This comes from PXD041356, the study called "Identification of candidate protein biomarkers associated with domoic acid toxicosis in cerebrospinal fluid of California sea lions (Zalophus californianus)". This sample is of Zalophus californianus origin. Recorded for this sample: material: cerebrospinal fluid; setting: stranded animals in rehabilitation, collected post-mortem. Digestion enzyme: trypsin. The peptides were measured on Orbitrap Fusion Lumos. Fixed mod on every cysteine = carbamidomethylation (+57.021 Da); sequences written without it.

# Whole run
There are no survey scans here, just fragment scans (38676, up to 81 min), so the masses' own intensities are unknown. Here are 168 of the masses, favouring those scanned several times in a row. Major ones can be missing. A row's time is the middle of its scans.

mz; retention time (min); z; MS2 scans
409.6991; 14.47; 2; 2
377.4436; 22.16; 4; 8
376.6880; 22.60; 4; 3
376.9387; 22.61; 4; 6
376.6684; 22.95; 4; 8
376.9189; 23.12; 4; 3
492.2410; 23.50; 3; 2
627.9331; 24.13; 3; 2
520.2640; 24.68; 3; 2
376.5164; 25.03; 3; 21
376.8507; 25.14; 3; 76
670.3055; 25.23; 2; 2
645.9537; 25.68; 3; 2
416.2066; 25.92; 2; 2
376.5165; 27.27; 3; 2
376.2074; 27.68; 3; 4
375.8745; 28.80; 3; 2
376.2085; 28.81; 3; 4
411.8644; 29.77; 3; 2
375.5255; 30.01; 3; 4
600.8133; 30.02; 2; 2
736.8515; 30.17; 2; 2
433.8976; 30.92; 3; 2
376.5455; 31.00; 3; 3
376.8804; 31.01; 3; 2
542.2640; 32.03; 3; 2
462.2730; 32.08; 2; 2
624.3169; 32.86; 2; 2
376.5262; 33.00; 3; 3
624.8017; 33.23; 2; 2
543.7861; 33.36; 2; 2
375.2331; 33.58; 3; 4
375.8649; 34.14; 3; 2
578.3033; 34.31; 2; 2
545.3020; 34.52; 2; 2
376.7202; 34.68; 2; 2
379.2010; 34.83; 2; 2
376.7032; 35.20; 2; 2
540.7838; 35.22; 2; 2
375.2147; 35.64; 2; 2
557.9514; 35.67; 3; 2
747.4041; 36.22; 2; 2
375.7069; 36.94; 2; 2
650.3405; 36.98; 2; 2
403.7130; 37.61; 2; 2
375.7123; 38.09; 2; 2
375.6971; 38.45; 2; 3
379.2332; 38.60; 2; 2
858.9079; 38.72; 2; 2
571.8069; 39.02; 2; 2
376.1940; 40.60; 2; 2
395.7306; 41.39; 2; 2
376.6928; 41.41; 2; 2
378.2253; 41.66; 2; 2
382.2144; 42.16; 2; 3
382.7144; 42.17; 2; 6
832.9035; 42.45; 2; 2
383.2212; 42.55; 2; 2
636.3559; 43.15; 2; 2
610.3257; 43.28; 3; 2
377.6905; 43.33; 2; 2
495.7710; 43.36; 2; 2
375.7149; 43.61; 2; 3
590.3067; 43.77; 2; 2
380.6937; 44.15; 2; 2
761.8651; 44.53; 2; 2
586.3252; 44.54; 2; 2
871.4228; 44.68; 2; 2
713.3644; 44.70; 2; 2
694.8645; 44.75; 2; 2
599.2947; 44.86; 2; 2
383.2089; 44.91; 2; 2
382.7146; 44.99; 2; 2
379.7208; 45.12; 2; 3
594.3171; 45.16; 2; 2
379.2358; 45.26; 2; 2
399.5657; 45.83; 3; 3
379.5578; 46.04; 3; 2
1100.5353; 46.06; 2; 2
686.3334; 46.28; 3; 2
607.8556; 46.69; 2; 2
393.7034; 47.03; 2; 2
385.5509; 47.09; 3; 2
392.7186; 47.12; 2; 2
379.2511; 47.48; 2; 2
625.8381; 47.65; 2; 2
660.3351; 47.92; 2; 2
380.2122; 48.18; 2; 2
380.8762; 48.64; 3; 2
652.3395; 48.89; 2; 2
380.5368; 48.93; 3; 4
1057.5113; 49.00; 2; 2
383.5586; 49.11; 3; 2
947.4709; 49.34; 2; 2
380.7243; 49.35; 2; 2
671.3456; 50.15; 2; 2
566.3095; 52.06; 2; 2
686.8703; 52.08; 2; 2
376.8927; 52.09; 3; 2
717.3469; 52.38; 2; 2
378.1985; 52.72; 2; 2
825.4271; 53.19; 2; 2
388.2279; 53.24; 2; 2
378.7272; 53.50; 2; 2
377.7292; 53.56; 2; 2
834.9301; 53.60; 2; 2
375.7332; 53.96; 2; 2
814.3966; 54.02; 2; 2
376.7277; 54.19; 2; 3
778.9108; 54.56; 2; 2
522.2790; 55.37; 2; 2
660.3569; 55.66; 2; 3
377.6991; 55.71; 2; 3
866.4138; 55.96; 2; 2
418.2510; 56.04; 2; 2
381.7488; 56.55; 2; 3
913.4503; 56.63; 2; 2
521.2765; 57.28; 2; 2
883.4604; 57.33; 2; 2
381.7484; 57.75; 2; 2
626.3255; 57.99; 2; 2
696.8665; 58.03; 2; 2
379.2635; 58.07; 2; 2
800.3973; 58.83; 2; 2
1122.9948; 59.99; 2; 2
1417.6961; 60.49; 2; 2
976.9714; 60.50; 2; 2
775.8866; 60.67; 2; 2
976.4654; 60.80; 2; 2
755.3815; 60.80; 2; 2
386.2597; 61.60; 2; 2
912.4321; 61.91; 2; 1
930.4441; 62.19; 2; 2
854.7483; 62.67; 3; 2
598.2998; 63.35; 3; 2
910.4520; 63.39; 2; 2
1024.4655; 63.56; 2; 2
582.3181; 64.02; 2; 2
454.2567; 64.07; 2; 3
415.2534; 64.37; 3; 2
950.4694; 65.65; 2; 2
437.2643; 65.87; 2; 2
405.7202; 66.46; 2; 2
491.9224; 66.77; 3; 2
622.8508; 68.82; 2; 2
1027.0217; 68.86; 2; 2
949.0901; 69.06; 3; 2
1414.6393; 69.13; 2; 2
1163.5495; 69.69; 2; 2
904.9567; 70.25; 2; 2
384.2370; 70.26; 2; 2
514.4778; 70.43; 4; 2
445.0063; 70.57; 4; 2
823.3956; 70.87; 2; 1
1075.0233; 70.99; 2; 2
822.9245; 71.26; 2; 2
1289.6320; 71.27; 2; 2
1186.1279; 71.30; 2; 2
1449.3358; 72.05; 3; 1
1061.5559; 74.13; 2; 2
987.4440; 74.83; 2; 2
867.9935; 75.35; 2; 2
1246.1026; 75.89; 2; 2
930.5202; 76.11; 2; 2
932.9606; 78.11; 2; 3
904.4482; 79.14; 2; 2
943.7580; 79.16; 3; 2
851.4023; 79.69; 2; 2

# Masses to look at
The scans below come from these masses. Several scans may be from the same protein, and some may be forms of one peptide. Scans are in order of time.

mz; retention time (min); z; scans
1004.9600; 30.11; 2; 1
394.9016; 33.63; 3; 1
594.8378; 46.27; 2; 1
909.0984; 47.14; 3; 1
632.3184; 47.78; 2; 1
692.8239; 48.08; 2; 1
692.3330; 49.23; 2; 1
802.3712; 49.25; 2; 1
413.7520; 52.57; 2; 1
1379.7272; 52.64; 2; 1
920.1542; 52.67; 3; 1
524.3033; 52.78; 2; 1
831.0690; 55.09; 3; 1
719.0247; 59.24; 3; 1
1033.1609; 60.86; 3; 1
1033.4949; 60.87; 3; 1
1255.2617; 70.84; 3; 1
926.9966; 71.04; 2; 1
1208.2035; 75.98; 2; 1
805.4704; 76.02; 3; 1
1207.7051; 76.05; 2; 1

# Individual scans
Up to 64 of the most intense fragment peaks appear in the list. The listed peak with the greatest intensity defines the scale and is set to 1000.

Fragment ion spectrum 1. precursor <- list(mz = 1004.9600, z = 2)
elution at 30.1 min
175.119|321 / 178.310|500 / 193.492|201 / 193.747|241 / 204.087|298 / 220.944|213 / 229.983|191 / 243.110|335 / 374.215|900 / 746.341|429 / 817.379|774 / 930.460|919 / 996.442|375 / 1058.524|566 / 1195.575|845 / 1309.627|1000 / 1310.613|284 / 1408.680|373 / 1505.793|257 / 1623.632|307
Interpretation: DENQNVNHQLAQEDAQR
Confidence: firm
What each peak is: y1 +R 175.119; y3 +AQ 374.215; y6 +QED 746.341; y7 +A 817.379; y8 +L 930.460; y9 +Q 1058.524; y10 +H 1195.575; y11 +N 1309.627; y12 +V 1408.680; precursor-NH3++ 996.442; internal NQ 243.110

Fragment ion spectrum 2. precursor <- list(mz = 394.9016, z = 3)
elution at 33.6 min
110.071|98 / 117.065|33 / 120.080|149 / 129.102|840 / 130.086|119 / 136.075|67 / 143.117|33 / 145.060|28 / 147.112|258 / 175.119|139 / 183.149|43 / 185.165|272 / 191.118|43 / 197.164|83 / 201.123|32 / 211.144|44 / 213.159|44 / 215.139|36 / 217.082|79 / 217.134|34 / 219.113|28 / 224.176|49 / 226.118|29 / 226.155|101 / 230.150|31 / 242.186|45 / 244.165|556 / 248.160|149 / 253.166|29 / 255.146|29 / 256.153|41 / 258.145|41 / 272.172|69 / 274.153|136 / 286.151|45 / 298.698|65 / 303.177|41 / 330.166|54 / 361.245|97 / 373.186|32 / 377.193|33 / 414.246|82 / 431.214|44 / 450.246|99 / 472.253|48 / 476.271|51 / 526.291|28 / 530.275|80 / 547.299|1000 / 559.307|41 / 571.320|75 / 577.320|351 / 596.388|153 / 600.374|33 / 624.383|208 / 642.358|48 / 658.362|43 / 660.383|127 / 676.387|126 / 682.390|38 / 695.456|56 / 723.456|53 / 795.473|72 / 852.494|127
Interpretation: SGIRPLVTDPK
Confidence: firm
What each peak is: y1 +K 147.112; y2 +P 244.165; y5 +VTD 559.307; b2 +SG 145.060; b3 +I 258.145; b4 +R 414.246; b5++ +P 256.153; b6 +L 624.383; b7 +V 723.456; y1-H2O 129.102; y1-NH3 130.086; y2-H2O 226.155; a2 117.065; a3 230.150; a6 596.388; a7 695.456; internal PLVTD 526.291

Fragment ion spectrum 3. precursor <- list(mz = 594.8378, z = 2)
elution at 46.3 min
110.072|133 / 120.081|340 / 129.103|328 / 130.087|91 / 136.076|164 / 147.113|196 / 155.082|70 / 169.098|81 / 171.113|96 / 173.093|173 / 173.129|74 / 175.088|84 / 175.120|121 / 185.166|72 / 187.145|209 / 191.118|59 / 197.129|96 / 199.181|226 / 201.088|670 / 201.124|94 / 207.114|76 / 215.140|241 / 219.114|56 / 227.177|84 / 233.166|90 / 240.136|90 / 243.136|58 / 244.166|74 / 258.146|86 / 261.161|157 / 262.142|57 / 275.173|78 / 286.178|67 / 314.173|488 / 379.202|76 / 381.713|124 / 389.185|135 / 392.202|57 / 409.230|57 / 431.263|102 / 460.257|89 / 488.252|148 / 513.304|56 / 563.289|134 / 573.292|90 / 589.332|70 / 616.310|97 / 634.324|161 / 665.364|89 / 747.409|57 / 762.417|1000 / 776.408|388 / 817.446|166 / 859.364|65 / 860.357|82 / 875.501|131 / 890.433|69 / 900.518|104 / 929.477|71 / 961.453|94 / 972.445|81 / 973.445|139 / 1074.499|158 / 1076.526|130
Interpretation: AEIIPAYGVQK
Confidence: firm
What each peak is: y1 +K 147.113; y2 +Q 275.173; y4 +GV 431.263; y6 +AY 665.364; y7 +P 762.417; y7++ 381.713; y8 +I 875.501; b2 +AE 201.088; b3 +I 314.173; y1-H2O 129.103; y1-NH3 130.087; y2-NH3 258.146; a2 173.093; a3 286.178; internal PAYG 389.185; internal PAYGV 488.252; internal PAYGVQ 616.310; imm. Y 136.076

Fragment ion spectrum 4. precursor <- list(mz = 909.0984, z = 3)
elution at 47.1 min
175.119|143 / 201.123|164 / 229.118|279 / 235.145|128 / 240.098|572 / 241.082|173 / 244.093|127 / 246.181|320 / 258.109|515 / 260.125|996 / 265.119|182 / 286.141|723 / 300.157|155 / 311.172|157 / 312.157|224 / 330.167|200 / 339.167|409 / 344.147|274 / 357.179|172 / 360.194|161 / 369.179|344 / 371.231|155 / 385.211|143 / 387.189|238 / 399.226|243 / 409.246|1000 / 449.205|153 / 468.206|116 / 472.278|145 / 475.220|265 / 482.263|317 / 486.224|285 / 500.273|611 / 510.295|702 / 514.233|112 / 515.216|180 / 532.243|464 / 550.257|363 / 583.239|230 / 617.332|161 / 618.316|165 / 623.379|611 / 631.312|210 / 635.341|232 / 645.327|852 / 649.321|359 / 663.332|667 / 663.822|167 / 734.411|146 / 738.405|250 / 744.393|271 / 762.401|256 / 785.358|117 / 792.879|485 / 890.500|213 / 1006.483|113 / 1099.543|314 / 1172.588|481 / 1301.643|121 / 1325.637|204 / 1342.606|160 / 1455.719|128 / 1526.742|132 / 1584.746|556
Interpretation: EQVEDLALNEPGEEPQRPAHPEPGS
Confidence: good
What each peak is: y3 +PGS 260.125; y11 1172.588; y12 +E 1301.643; y15 +PGE 1584.746; y15++ 792.879; y19++ 1006.483; b2 +EQ 258.109; b3 +V 357.179; b4 +E 486.224; y8-H2O++ 387.189; b2-H2O 240.098; b2-NH3 241.082; b3-H2O 339.167; b4-H2O 468.206; b5-H2O 583.239; internal DLA 300.157; internal VED 344.147

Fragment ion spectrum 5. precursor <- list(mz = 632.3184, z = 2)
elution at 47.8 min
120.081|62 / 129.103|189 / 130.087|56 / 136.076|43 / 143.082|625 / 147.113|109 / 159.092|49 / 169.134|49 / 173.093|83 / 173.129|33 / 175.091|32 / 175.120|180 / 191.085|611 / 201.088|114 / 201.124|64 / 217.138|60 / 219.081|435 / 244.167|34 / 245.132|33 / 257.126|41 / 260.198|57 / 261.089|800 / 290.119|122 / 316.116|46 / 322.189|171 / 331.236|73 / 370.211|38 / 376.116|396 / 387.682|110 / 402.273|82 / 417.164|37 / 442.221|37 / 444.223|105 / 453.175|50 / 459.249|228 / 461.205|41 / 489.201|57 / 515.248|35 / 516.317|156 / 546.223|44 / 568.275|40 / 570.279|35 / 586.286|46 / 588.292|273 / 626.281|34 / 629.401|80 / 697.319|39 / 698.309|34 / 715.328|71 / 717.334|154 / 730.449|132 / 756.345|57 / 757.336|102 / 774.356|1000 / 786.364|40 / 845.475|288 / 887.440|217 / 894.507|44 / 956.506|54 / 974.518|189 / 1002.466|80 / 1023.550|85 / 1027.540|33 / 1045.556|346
Interpretation: SMAEDTINAAIK
Confidence: firm
What each peak is: y1 +K 147.113; y2 +I 260.198; y3 +A 331.236; y4 +A 402.273; y5 +N 516.317; y6 +I 629.401; y7 +T 730.449; y8 +D 845.475; y9 +E 974.518; y10 +A 1045.556; b2 +SM 219.081; b3 +A 290.119; y1-H2O 129.103; y1-NH3 130.087; y9-H2O 956.506; y10-H2O 1027.540; a2 191.085; internal NAA 257.126; internal AED 316.116; internal INAA 370.211; internal AEDT 417.164

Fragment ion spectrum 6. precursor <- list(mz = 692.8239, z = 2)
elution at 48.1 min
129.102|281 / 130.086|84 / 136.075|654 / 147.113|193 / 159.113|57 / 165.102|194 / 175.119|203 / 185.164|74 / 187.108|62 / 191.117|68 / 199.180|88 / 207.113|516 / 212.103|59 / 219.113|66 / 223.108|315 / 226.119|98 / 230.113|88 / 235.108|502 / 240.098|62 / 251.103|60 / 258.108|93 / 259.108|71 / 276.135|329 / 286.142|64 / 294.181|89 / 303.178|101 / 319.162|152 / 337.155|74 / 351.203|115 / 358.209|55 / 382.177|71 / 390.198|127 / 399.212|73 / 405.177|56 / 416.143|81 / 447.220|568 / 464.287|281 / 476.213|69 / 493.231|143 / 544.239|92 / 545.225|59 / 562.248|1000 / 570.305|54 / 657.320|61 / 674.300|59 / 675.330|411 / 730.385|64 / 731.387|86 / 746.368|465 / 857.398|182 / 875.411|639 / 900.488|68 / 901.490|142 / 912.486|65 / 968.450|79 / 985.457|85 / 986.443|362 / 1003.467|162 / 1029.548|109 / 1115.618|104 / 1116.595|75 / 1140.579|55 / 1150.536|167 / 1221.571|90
Interpretation: YAFQEALN(+0.98)GAGDK
Confidence: firm
What each peak is: y1 +K 147.113; y3 +GD 319.162; y4 +A 390.198; y5 +G 447.220; y6 +N(+0.98) 562.248; y7 +L 675.330; y8 +A 746.368; y9 +E 875.411; y10 +Q 1003.467; y11 +F 1150.536; y12 +A 1221.571; b2 +YA 235.108; b3 +F 382.177; y1-H2O 129.102; y1-NH3 130.086; y6-H2O 544.239; y6-NH3 545.225; y7-H2O 657.320; y9-H2O 857.398; y10-H2O 985.457; y10-NH3 986.443; y10-H2O++ 493.231; a2 207.113; internal AF-CO 191.117; internal AF 219.113; internal QE-CO 230.113; internal QE-H2O 240.098; internal QE 258.108; internal FQ 276.135; internal LN(+0.98)G 286.142; internal FQE 405.177; internal AFQE 476.213; imm. Y 136.075

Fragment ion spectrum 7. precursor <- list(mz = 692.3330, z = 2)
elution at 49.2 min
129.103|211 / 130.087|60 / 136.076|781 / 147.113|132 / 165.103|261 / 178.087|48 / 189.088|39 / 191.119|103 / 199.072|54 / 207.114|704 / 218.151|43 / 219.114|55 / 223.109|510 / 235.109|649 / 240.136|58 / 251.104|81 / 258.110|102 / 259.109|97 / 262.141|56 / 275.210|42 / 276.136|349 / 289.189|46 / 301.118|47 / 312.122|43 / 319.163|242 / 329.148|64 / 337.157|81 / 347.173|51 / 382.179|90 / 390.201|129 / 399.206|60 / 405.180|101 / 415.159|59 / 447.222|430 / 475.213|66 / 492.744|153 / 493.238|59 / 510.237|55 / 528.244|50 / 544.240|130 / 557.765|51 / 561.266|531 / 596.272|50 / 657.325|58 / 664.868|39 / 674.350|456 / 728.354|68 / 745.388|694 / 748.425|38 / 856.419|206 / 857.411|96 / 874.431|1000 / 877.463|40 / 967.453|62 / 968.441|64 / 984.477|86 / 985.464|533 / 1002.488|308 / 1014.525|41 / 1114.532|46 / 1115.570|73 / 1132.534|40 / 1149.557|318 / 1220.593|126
Against scan 6, the neutral mass is about 0.98 Da lighter. Shared peaks include scan 6's b2, b3, y1, y3, y4 and y5. Shifted by that mass: that scan's y6 to 561.266, y7 to 674.350, y8 to 745.388, y9 to 874.431, y10 to 1002.488.
Interpretation: YAFQEALNGAGDK
Confidence: firm
What each peak is: y1 +K 147.113; y2 +D 262.141; y3 +G 319.163; y4 +A 390.201; y5 +G 447.222; y6 +N 561.266; y7 +L 674.350; y8 +A 745.388; y9 +E 874.431; y10 +Q 1002.488; y11 +F 1149.557; y12 +A 1220.593; b2 +YA 235.109; b3 +F 382.179; b4 +Q 510.237; y1-H2O 129.103; y1-NH3 130.087; y6-NH3 544.240; y7-NH3 657.325; y8-NH3 728.354; y9-H2O 856.419; y9-NH3 857.411; y10-H2O 984.477; y10-NH3 985.464; y10-H2O++ 492.744; y10-NH3++ 493.238; y11-NH3 1132.534; a2 207.114; internal AF-CO 191.119; internal AF 219.114; internal QE 258.110; internal FQ 276.136; internal GAGD 301.118; internal QEA 329.148; internal AFQ 347.173; internal FQE 405.180; imm. Y 136.076

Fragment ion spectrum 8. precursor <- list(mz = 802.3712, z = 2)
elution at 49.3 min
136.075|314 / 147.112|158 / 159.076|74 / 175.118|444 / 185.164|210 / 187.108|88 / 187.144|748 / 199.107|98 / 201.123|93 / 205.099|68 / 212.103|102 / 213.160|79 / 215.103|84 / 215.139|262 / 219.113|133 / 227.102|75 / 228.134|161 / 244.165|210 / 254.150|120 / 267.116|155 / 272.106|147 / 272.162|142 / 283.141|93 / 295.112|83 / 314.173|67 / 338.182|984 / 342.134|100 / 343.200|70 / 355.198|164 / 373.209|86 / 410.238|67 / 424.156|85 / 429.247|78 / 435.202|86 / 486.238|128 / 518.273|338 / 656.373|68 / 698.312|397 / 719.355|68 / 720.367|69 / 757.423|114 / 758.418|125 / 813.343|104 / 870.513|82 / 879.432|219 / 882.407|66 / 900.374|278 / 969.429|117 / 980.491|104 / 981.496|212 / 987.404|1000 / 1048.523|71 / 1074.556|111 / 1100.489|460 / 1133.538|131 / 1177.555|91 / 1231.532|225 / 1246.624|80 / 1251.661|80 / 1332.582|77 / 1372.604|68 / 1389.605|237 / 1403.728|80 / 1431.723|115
Interpretation: TLGTMISSDTSGDYR
Confidence: firm
What each peak is: y1 +R 175.118; y2 +Y 338.182; y6 698.312; y7 +D 813.343; y8 +S 900.374; y9 +S 987.404; y10 +I 1100.489; y11 +M 1231.532; y12 +T 1332.582; y13 +G 1389.605; b2 +TL 215.139; b3 +G 272.162; b4 +T 373.209; y3-H2O 435.202; b3-H2O 254.150; b4-H2O 355.198; b5-H2O 486.238; a2 187.144; a3 244.165; internal GT 159.076; internal IS 201.123; imm. Y 136.075

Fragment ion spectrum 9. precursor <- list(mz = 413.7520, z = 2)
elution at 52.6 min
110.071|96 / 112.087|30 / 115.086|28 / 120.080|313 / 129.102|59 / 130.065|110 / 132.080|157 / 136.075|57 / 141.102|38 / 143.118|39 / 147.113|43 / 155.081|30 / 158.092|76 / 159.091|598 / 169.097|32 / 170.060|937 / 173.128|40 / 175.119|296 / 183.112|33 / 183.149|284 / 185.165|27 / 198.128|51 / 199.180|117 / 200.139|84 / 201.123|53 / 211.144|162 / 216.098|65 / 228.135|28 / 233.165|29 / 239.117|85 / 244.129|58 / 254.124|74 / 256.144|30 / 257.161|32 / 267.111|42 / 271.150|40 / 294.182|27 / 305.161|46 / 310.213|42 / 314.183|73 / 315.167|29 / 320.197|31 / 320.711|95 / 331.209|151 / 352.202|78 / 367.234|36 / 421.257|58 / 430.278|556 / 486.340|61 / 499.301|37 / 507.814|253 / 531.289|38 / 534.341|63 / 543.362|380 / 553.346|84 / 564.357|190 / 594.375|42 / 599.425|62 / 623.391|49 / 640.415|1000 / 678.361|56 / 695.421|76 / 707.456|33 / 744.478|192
Interpretation: WPIVGVR
Confidence: firm
What each peak is: y1 +R 175.119; y3 +GV 331.209; y4 +V 430.278; y5 +I 543.362; y6 +P 640.415; y6++ 320.711; y1-NH3 158.092; y2-NH3 257.161; y3-NH3 314.183; y6-NH3 623.391; a2 256.144; internal PI-CO 183.149; internal PI 211.144; internal PIV 310.213; internal PIVG 367.234; imm. R-NH3 112.087; imm. W 159.091
Probably mixed in: LINRPIIVFR [z=3] - y3 421.257; y4 534.341; b5 594.375; b6 707.456; y6 744.478

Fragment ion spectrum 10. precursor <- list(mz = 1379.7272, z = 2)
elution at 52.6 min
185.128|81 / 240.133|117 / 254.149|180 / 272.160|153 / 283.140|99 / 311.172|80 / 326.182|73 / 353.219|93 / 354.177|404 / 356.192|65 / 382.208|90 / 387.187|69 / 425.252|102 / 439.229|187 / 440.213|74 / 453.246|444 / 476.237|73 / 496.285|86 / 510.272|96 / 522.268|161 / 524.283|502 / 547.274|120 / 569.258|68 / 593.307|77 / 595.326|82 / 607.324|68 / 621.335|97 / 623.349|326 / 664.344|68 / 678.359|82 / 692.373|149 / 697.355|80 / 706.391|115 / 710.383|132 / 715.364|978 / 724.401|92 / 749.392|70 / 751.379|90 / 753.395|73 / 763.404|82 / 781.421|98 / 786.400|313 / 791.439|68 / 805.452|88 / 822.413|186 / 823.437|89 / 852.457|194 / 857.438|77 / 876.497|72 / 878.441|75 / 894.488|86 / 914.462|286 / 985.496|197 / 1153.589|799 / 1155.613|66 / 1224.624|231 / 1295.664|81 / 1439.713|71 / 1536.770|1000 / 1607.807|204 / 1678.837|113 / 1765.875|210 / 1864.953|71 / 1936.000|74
Interpretation: LASVPAGGAVAVSAAPGSAAPAAGAAPAAAEEK
Confidence: firm
What each peak is: y4 476.237; y5 +A 547.274; y7 +PA 715.364; y8 +A 786.400; y9 +A 857.438; y10 +G 914.462; y11 +A 985.496; y13 +PA 1153.589; y14 +A 1224.624; y15 +A 1295.664; y17 +GS 1439.713; y18 +P 1536.770; y19 +A 1607.807; y20 +A 1678.837; y21 +S 1765.875; y22 +V 1864.953; b2 +LA 185.128; b3 +S 272.160; b9 724.401; y3-H2O 387.187; y7-H2O 697.355; b3-H2O 254.149; b4-H2O 353.219; b9-H2O 706.391; b10-H2O 805.452; b11-H2O 876.497; internal AAP 240.133; internal PAGG 283.140; internal AAPA 311.172; internal PAGGA 354.177; internal PAAGAA 439.229; internal PAAAE 440.213; internal PAGGAV 453.246; internal PAAAEE 569.258

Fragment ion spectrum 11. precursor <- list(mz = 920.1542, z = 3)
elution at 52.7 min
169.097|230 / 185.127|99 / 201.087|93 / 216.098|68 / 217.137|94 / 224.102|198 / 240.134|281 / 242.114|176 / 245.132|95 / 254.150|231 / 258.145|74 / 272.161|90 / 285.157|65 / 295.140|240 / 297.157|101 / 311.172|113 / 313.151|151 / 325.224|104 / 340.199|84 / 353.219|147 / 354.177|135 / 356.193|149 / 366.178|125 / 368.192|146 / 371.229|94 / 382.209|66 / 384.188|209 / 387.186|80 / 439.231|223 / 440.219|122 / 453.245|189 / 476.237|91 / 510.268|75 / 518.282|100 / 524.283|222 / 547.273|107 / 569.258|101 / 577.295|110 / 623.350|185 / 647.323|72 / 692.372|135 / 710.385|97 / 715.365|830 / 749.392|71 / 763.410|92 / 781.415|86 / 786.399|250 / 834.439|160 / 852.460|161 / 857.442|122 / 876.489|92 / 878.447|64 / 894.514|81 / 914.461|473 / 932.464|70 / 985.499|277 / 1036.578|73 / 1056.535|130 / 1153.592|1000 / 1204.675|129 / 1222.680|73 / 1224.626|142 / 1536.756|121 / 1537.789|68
Same neutral mass as scan 10, in a different charge state and at about the same time. The peaks in common include scan 10's y7, y8, y9, y10, y11, y13, y14 and y18.
Interpretation: LASVPAGGAVAVSAAPGSAAPAAGAAPAAAEEK
Confidence: good
What each peak is: y4 476.237; y5 +A 547.273; y7 +PA 715.365; y8 +A 786.399; y9 +A 857.442; y10 +G 914.461; y11 +A 985.499; y12 +A 1056.535; y13 +P 1153.592; y13++ 577.295; y14 +A 1224.626; y18 1536.756; b2 +LA 185.127; b3 +S 272.161; b4 +V 371.229; b11 894.514; b15 1222.680; y2-H2O 258.145; y3-H2O 387.186; b3-H2O 254.150; b4-H2O 353.219; b11-H2O 876.489; b15-H2O 1204.675; internal PA 169.097; internal AE 201.087; internal GSA 216.098; internal PGS-H2O 224.102; internal AAP 240.134; internal PGS 242.114; internal GGAV 285.157; internal AAPG 297.157; internal AAPA 311.172; internal APGS 313.151; internal PAGGA 354.177; internal PAAGA 368.192; internal PGSAA 384.188; internal PAAGAA 439.231; internal PAGGAV 453.245; internal PAAAEE 569.258

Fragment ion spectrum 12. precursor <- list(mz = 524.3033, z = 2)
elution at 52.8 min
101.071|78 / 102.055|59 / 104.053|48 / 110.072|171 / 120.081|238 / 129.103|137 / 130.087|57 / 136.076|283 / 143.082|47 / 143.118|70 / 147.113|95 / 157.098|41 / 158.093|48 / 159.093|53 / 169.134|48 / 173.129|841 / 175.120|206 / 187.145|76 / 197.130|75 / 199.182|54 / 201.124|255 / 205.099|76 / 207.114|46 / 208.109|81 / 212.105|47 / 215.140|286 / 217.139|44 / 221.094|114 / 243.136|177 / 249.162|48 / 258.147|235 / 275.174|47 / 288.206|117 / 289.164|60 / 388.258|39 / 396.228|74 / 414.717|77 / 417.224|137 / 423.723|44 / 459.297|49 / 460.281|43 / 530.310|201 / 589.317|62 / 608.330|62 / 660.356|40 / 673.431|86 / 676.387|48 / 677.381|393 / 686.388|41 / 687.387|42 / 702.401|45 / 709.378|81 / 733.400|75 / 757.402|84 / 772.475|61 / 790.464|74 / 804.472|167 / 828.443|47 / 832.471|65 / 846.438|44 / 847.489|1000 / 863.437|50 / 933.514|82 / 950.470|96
Interpretation: TVGLFLQGGR
Confidence: firm
What each peak is: y1 +R 175.120; y3 +GG 289.164; y4 +Q 417.224; y5 +L 530.310; y6 +F 677.381; y7 +L 790.464; y8 +G 847.489; b2 +TV 201.124; b3 +G 258.147; y1-NH3 158.093; y6-NH3 660.356; a2 173.129; internal VG-CO 129.103; internal VG 157.098; imm. Q 101.071; imm. F 120.081

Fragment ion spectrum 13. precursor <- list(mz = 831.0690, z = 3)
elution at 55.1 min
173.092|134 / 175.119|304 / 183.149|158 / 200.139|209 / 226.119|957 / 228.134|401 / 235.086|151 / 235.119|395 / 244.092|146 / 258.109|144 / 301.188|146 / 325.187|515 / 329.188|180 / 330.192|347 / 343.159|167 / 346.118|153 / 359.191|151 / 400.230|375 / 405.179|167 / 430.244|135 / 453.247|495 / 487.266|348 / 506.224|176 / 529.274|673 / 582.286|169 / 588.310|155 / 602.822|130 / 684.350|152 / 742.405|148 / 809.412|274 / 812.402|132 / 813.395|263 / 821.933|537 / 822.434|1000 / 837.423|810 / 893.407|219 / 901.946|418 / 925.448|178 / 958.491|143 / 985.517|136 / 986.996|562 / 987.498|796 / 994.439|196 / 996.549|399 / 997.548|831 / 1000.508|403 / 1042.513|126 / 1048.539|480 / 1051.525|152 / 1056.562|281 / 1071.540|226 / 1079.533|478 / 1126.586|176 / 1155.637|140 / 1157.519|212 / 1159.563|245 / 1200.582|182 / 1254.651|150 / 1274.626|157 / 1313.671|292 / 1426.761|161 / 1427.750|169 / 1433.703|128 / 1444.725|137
Interpretation: TACGQGLEGPWERPPPLDEPQR via the M+1 peak
Confidence: firm
What each peak is: y1 +R 175.119; y3 +PQ 400.230; y4 +E 529.274; y9 1048.539; y10++ +R 602.822; y14++ 837.423; y15++ +E 901.946; y16++ +L 958.491; y17++ +G 986.996; y19++ +GQ 1079.533; y20++ +C 1159.563; b2 +TA 173.092; b11 1157.519; y18-NH3++ 1042.513; internal CGQ 346.118; y17++ iso1 987.498

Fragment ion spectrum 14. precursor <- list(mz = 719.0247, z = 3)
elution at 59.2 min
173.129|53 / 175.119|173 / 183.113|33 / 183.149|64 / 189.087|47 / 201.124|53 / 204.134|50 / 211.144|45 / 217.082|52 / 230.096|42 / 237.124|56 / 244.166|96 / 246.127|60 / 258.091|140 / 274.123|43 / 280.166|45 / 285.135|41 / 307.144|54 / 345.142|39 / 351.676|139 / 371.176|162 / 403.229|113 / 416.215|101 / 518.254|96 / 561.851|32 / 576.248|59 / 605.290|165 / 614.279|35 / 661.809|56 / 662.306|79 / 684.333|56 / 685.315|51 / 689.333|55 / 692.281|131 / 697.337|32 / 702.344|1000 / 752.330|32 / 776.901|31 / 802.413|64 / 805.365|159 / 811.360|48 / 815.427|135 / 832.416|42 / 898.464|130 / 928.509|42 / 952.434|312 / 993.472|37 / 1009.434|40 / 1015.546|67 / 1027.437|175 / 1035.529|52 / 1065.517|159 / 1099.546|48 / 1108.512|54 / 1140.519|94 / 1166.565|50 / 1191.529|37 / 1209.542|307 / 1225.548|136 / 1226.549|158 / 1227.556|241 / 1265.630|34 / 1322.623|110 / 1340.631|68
Interpretation: SEQLTDHSEISLLPSDIDR
Confidence: firm
What each peak is: y1 +R 175.119; y3 +ID 403.229; y4 +D 518.254; y5 +S 605.290; y6 +P 702.344; y6++ 351.676; y7 +L 815.427; y8 +L 928.509; y9 +S 1015.546; b2 +SE 217.082; b3 +Q 345.142; b7 811.360; b9 +SE 1027.437; b10 +I 1140.519; b11 +S 1227.556; b11++ 614.279; b12 +L 1340.631; y6-H2O 684.333; y6-NH3 685.315; b11-H2O 1209.542; b12-H2O 1322.623; b12-H2O++ 661.809; b12-NH3++ 662.306; a2 189.087; internal IS-CO 173.129; internal IS-H2O 183.113; internal LP-CO 183.149; internal IS 201.124; internal LP 211.144
Probably mixed in: SAMSVQSSLVMHPIYAYGSK [z=3] - y8 898.464; y9 1035.529; y10 1166.565; y11 1265.630

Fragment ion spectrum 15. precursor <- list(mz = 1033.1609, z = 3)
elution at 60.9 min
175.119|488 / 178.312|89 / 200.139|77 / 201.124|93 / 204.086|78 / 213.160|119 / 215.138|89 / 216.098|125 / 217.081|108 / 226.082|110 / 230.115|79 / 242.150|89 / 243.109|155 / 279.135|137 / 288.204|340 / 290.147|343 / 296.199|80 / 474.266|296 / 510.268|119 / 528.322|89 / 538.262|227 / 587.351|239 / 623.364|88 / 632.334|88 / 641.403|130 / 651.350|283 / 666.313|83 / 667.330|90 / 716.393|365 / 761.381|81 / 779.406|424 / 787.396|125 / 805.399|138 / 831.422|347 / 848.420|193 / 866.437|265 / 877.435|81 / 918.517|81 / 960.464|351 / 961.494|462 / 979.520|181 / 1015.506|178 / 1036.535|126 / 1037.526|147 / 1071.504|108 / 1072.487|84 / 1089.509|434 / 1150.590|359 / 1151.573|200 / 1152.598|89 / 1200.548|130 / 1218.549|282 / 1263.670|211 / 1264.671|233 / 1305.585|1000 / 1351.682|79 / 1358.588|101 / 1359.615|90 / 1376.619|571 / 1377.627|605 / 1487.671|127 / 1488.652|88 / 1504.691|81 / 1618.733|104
Interpretation: IAESHLQSIGNLSENQASEEEDELGELR
Confidence: firm
What each peak is: y1 +R 175.119; y2 +L 288.204; y4 +GE 474.266; y5 +L 587.351; y6 +E 716.393; y7 +D 831.422; y8 +E 960.464; y9 +E 1089.509; y10 +E 1218.549; y11 +S 1305.585; y12 +A 1376.619; y13 +Q 1504.691; y14 +N 1618.733; b5 538.262; b6 +L 651.350; b7 +Q 779.406; b8 +S 866.437; b9 +I 979.520; b10 +G 1036.535; b11 +N 1150.590; b12 +L 1263.670; b12++ 632.334; y9-H2O 1071.504; y9-NH3 1072.487; y10-H2O 1200.548; b8-H2O 848.420; b10-NH3++ 510.268; internal SI 201.124; internal QS 216.098; internal ES 217.081; internal LQ 242.150; internal NQ 243.109; b12 iso1 1264.671; y12 iso1 1377.627

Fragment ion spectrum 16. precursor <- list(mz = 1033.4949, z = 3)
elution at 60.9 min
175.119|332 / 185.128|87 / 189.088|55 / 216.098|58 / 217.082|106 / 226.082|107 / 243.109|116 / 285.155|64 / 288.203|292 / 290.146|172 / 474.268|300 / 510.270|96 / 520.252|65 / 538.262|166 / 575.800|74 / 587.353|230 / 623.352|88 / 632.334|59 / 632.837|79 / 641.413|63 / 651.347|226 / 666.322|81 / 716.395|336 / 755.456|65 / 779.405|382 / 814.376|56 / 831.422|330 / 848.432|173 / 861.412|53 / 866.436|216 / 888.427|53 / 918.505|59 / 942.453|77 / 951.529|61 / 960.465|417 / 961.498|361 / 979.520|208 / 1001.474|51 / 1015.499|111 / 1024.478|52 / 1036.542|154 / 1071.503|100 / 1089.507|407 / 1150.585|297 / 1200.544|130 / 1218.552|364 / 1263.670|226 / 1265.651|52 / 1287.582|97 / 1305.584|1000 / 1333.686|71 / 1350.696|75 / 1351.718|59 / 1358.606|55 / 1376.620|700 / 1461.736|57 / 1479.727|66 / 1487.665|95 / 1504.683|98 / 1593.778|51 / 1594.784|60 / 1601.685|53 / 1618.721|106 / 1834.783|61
Interpretation: IAESHLQSIGNLSENQASEEEDELGELR via the M+1 peak
Confidence: firm
What each peak is: y1 +R 175.119; y2 +L 288.203; y4 +GE 474.268; y5 +L 587.353; y6 +E 716.395; y7 +D 831.422; y8 +E 960.465; y9 +E 1089.507; y10 +E 1218.552; y11 +S 1305.584; y12 +A 1376.620; y13 +Q 1504.683; y14 +N 1618.721; y16 +SE 1834.783; b2 +IA 185.128; b5 +ESH 538.262; b6 +L 651.347; b7 +Q 779.405; b8 +S 866.436; b9 +I 979.520; b10 +G 1036.542; b11 +N 1150.585; b11++ 575.800; b12 +L 1263.670; b12++ 632.334; b13 +S 1350.696; b15 +EN 1593.778; y8-H2O 942.453; y9-H2O 1071.503; y10-H2O 1200.544; y11-H2O 1287.582; y12-H2O 1358.606; y13-NH3 1487.665; y14-NH3 1601.685; b5-H2O 520.252; b8-H2O 848.432; b13-NH3 1333.686; b14-H2O 1461.736; b17-NH3++ 888.427; a5 510.270; a6 623.352; a9 951.529; internal ES-CO 189.088; internal QS 216.098; internal ES 217.082; internal NQ 243.109; internal IGN 285.155; b12++ iso1 632.837; b15 iso1 1594.784

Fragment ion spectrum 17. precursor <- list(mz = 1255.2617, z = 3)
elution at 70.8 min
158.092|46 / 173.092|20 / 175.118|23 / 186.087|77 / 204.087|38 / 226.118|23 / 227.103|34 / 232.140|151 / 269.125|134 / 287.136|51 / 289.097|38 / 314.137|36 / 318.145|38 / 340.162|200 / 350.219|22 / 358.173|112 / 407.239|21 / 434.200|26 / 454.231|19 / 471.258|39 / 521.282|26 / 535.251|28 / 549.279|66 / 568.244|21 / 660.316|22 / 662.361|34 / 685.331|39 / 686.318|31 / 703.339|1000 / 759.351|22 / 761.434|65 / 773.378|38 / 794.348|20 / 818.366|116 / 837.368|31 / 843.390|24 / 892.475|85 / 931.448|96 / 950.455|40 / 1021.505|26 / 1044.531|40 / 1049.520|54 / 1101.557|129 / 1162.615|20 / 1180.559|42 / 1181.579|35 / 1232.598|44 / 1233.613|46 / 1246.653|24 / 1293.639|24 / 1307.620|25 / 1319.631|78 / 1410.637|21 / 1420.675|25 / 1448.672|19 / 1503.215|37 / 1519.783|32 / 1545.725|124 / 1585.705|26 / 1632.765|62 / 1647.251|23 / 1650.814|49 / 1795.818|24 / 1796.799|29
Interpretation: NATAICQPSAGVHIVMPGYYSPESMGLLDPATSDGR via the M+1 peak
Confidence: firm
What each peak is: y1 +R 175.118; y2 +G 232.140; y4 +SD 434.200; y5 +T 535.251; y7 +PA 703.339; y8 +D 818.366; y9 +L 931.448; y10 +L 1044.531; y11 +G 1101.557; y12 +M 1232.598; y13 +S 1319.631; y13++ 660.316; y14 +E 1448.672; y15 +P 1545.725; y16 +S 1632.765; y17 +Y 1795.818; b2 +NA 186.087; b3 +T 287.136; b4 +A 358.173; b5 +I 471.258; b7 +CQ 759.351; b13 1307.620; b15 +IV 1519.783; b16 +M 1650.814; y7-H2O 685.331; y7-NH3 686.318; b3-H2O 269.125; b4-H2O 340.162; b5-NH3 454.231; a2 158.092; internal AT 173.092; internal QP 226.118; internal PE 227.103; internal CQ 289.097; internal SPE 314.137; internal PGY 318.145; internal VHI 350.219; internal GVHI 407.239; internal PSAGVH 549.279; internal PGYYS 568.244

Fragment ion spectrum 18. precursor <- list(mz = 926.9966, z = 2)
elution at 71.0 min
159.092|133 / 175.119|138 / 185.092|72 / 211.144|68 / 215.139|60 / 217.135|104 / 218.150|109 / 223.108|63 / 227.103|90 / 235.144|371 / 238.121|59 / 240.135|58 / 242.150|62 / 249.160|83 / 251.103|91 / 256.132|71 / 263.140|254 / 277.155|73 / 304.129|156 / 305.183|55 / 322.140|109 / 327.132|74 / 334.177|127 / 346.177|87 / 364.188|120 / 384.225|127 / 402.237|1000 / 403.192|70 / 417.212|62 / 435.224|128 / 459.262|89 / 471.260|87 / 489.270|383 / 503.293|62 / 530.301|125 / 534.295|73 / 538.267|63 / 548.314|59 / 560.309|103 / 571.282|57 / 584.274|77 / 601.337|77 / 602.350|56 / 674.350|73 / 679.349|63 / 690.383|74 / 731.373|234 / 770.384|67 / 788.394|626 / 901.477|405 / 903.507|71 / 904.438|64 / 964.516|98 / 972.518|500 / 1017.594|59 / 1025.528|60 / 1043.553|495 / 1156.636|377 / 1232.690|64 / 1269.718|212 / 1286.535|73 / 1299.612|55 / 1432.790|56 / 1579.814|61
Interpretation: YVASYLLAALGGNASPSAK
Confidence: firm
What each peak is: y2 +AK 218.150; y3 +S 305.183; y4 +P 402.237; y5 +S 489.270; y6 +A 560.309; y7 +N 674.350; y8 +G 731.373; y9 +G 788.394; y10 +L 901.477; y11 +A 972.518; y12 +A 1043.553; y13 +L 1156.636; y14 +L 1269.718; y15 +Y 1432.790; b2 +YV 263.140; b3 +A 334.177; b5 +SY 584.274; y4-H2O 384.225; y5-H2O 471.260; y9-H2O 770.384; b6-H2O 679.349; a2 235.144; internal SP 185.092; internal SY-CO 223.108; internal ASP-H2O 238.121; internal ALG 242.150; internal YL-CO 249.160; internal SY 251.103; internal ASP 256.132; internal YL 277.155; internal ASY-H2O 304.129; internal ASY 322.140; internal SYL-H2O 346.177; internal SYL 364.188; internal ASYL 435.224

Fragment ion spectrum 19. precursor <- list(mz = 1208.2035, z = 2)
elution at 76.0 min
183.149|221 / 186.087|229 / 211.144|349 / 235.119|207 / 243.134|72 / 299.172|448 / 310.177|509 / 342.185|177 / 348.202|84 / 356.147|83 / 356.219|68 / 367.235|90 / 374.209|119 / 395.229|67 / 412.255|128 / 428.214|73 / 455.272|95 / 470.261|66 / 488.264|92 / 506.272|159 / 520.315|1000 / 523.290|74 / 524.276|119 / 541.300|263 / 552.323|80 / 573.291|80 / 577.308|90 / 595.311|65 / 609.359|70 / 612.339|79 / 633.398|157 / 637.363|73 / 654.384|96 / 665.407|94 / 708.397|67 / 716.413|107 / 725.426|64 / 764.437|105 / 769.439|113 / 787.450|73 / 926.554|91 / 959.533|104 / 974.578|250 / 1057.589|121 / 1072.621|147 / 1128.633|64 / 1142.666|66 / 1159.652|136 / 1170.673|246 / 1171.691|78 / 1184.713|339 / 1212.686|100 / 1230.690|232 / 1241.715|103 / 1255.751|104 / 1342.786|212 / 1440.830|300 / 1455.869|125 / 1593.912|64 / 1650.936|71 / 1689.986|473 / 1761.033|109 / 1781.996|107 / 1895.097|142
Interpretation: ANLLEIAPHLSAPLPIMLPIYK via the M+1 peak
Confidence: firm
What each peak is: y2 +YK 310.177; y4 +PI 520.315; y5 +L 633.398; y6 +M 764.437; y8 +PI 974.578; y10 +PL 1184.713; y11 +A 1255.751; y12 +S 1342.786; y13 +L 1455.869; y15 +PH 1689.986; y16 +A 1761.033; b2 +AN 186.087; b3 +L 299.172; b4 +L 412.255; b5 +E 541.300; b6 +I 654.384; b7 +A 725.426; b9 +PH 959.533; b10 +L 1072.621; b11 +S 1159.652; b12 +A 1230.690; b14 +PL 1440.830; b15++ +P 769.439; b17 +IM 1781.996; b18 +L 1895.097; b4-NH3 395.229; b5-H2O 523.290; b5-NH3 524.276; b6-NH3 637.363; b7-NH3 708.397; b12-H2O 1212.686; internal PL-CO 183.149; internal PL 211.144; internal PH 235.119; internal LE 243.134; internal PIM 342.185; internal PHL 348.202; internal LLE 356.219; internal PIY 374.209; internal LPIM 455.272; internal NLLE 470.261; internal PHLSA 506.272; internal PLPIM 552.323; internal PLPIML 665.407

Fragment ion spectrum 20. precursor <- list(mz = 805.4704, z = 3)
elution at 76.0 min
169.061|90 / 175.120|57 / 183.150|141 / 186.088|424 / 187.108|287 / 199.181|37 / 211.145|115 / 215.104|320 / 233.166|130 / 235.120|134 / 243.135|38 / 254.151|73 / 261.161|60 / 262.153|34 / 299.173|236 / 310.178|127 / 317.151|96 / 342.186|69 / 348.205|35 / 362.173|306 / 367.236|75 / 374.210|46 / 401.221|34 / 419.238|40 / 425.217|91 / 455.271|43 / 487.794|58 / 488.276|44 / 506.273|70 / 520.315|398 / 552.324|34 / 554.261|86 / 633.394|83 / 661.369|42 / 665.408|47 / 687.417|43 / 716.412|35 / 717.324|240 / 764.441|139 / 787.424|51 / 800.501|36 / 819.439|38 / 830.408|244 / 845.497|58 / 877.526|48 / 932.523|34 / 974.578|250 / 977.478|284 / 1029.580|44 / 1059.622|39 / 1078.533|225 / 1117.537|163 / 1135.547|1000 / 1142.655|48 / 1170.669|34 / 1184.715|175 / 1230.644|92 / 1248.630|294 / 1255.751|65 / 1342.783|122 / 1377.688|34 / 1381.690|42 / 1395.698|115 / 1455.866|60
Interpretation: ANLLEIAPHLSAPLPIMLPIYK
Confidence: firm
What each peak is: y2 +YK 310.178; y4 +PI 520.315; y5 +L 633.394; y6 +M 764.441; y7 +I 877.526; y8 +P 974.578; y8++ 487.794; y10 +PL 1184.715; y11 +A 1255.751; y12 +S 1342.783; y13 +L 1455.866; y15++ +PH 845.497; b2 +AN 186.088; b3 +L 299.173; y6-NH3++ 374.210; b2-NH3 169.061; internal PIM 342.186; internal PHL 348.205; internal LPIM 455.271; internal PHLSA 506.273; internal PLPIM 552.324; internal PLPIML 665.408
Probably mixed in: DVFLGTFLYEYSR [z=2] - y1 175.120; b2 215.104; y2 262.153; b3 362.173; y3 425.217; y4 554.261; y5 717.324; y6 830.408; y7 977.478; y9 1135.547; y10 1248.630; y11 1395.698

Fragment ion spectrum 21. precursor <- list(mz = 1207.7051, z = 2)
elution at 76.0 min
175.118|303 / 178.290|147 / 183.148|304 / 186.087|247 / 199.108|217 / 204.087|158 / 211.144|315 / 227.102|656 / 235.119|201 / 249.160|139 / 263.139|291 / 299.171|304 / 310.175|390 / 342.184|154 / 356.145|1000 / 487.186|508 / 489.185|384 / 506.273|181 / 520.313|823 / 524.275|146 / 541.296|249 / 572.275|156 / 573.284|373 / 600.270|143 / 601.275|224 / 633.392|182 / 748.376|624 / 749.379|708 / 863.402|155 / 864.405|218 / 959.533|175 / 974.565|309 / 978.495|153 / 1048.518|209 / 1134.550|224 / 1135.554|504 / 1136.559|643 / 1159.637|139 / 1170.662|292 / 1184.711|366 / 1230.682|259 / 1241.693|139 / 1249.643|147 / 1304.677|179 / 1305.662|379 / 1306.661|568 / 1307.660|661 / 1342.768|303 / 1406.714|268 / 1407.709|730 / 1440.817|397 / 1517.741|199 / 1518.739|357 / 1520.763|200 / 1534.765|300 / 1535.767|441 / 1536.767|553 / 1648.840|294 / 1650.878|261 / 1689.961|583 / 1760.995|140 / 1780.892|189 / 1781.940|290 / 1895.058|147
The same neutral mass as scan 20, in a different charge state and at about the same time. Recurring here: that scan's b2, b3, y2, y4, y5, y8, y10 and y12.
Interpretation: ANLLEIAPHLSAPLPIMLPIYK
Confidence: firm
What each peak is: y2 +YK 310.175; y4 +PI 520.313; y5 +L 633.392; y8 +PIM 974.565; y10 +PL 1184.711; y12 +SA 1342.768; y15 +PHL 1689.961; y16 +A 1760.995; b2 +AN 186.087; b3 +L 299.171; b5 +LE 541.296; b9 959.533; b11 +LS 1159.637; b12 +A 1230.682; b14 +PL 1440.817; b18 1895.058; b5-NH3 524.275; internal PIM 342.184; internal PHLSA 506.273

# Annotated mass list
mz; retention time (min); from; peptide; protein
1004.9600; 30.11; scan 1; DENQNVNHQLAQEDAQR; ANXA7
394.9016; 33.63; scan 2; SGIRPLVTDPK; GPD2
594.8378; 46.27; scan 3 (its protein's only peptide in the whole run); AEIIPAYGVQK; GHITM (rests on one peptide)
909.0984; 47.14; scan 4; EQVEDLALNEPGEEPQRPAHPEPGS; PPP1R1B
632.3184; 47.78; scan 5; SMAEDTINAAIK; GPD2
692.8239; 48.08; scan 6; YAFQEALN(+0.98)GAGDK; Thioredoxin (A0A6J2DNX0)
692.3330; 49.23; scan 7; YAFQEALNGAGDK; Thioredoxin (A0A6J2DNX0)
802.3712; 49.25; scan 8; TLGTMISSDTSGDYR; ANXA7
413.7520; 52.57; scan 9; WPIVGVR; GPD2
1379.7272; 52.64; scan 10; LASVPAGGAVAVSAAPGSAAPAAGAAPAAAEEK; RPLP2
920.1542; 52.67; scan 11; LASVPAGGAVAVSAAPGSAAPAAGAAPAAAEEK; RPLP2
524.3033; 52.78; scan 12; TVGLFLQGGR; GPD2
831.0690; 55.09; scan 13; TACGQGLEGPWERPPPLDEPQR via the M+1 peak; PPP1R1B
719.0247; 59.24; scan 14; SEQLTDHSEISLLPSDIDR; GPD2
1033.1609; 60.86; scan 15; IAESHLQSIGNLSENQASEEEDELGELR; PPP1R1B
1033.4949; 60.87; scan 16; IAESHLQSIGNLSENQASEEEDELGELR via the M+1 peak; PPP1R1B
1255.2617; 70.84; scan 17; NATAICQPSAGVHIVMPGYYSPESMGLLDPATSDGR via the M+1 peak; GPD2
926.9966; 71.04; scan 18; YVASYLLAALGGNASPSAK; RPLP2
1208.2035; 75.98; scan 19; ANLLEIAPHLSAPLPIMLPIYK via the M+1 peak; GPD2
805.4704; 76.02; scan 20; ANLLEIAPHLSAPLPIMLPIYK; GPD2
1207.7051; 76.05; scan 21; ANLLEIAPHLSAPLPIMLPIYK; GPD2

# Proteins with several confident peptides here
- Scans 1 and 8: 2 peptides of Annexin (ANXA7, A0A6J2DDX2). These scans cover residues 332-348 and 465-479 of its 488 residues.
- Scans 2, 5, 9, 12, 14, 17, 19, 20 and 21: 7 peptides of Glycerol-3-phosphate dehydrogenase (GPD2, A0A6J2CQP3). These scans cover residues 145-166, 304-339, 399-409, 442-453, 464-473, 519-525 and 609-627 of its 727 residues.
- Scans 4, 13, 15 and 16: 3 peptides of Protein phosphatase 1 regulatory subunit 1B (PPP1R1B, A0A6J2FJW8). These scans cover residues 85-112, 157-178 and 184-208 of its 208 residues.
- Scans 10, 11 and 18: 2 peptides of Large ribosomal subunit protein P2 (RPLP2, A0A6P9F009). These scans cover residues 3-21 and 62-94 of its 115 residues.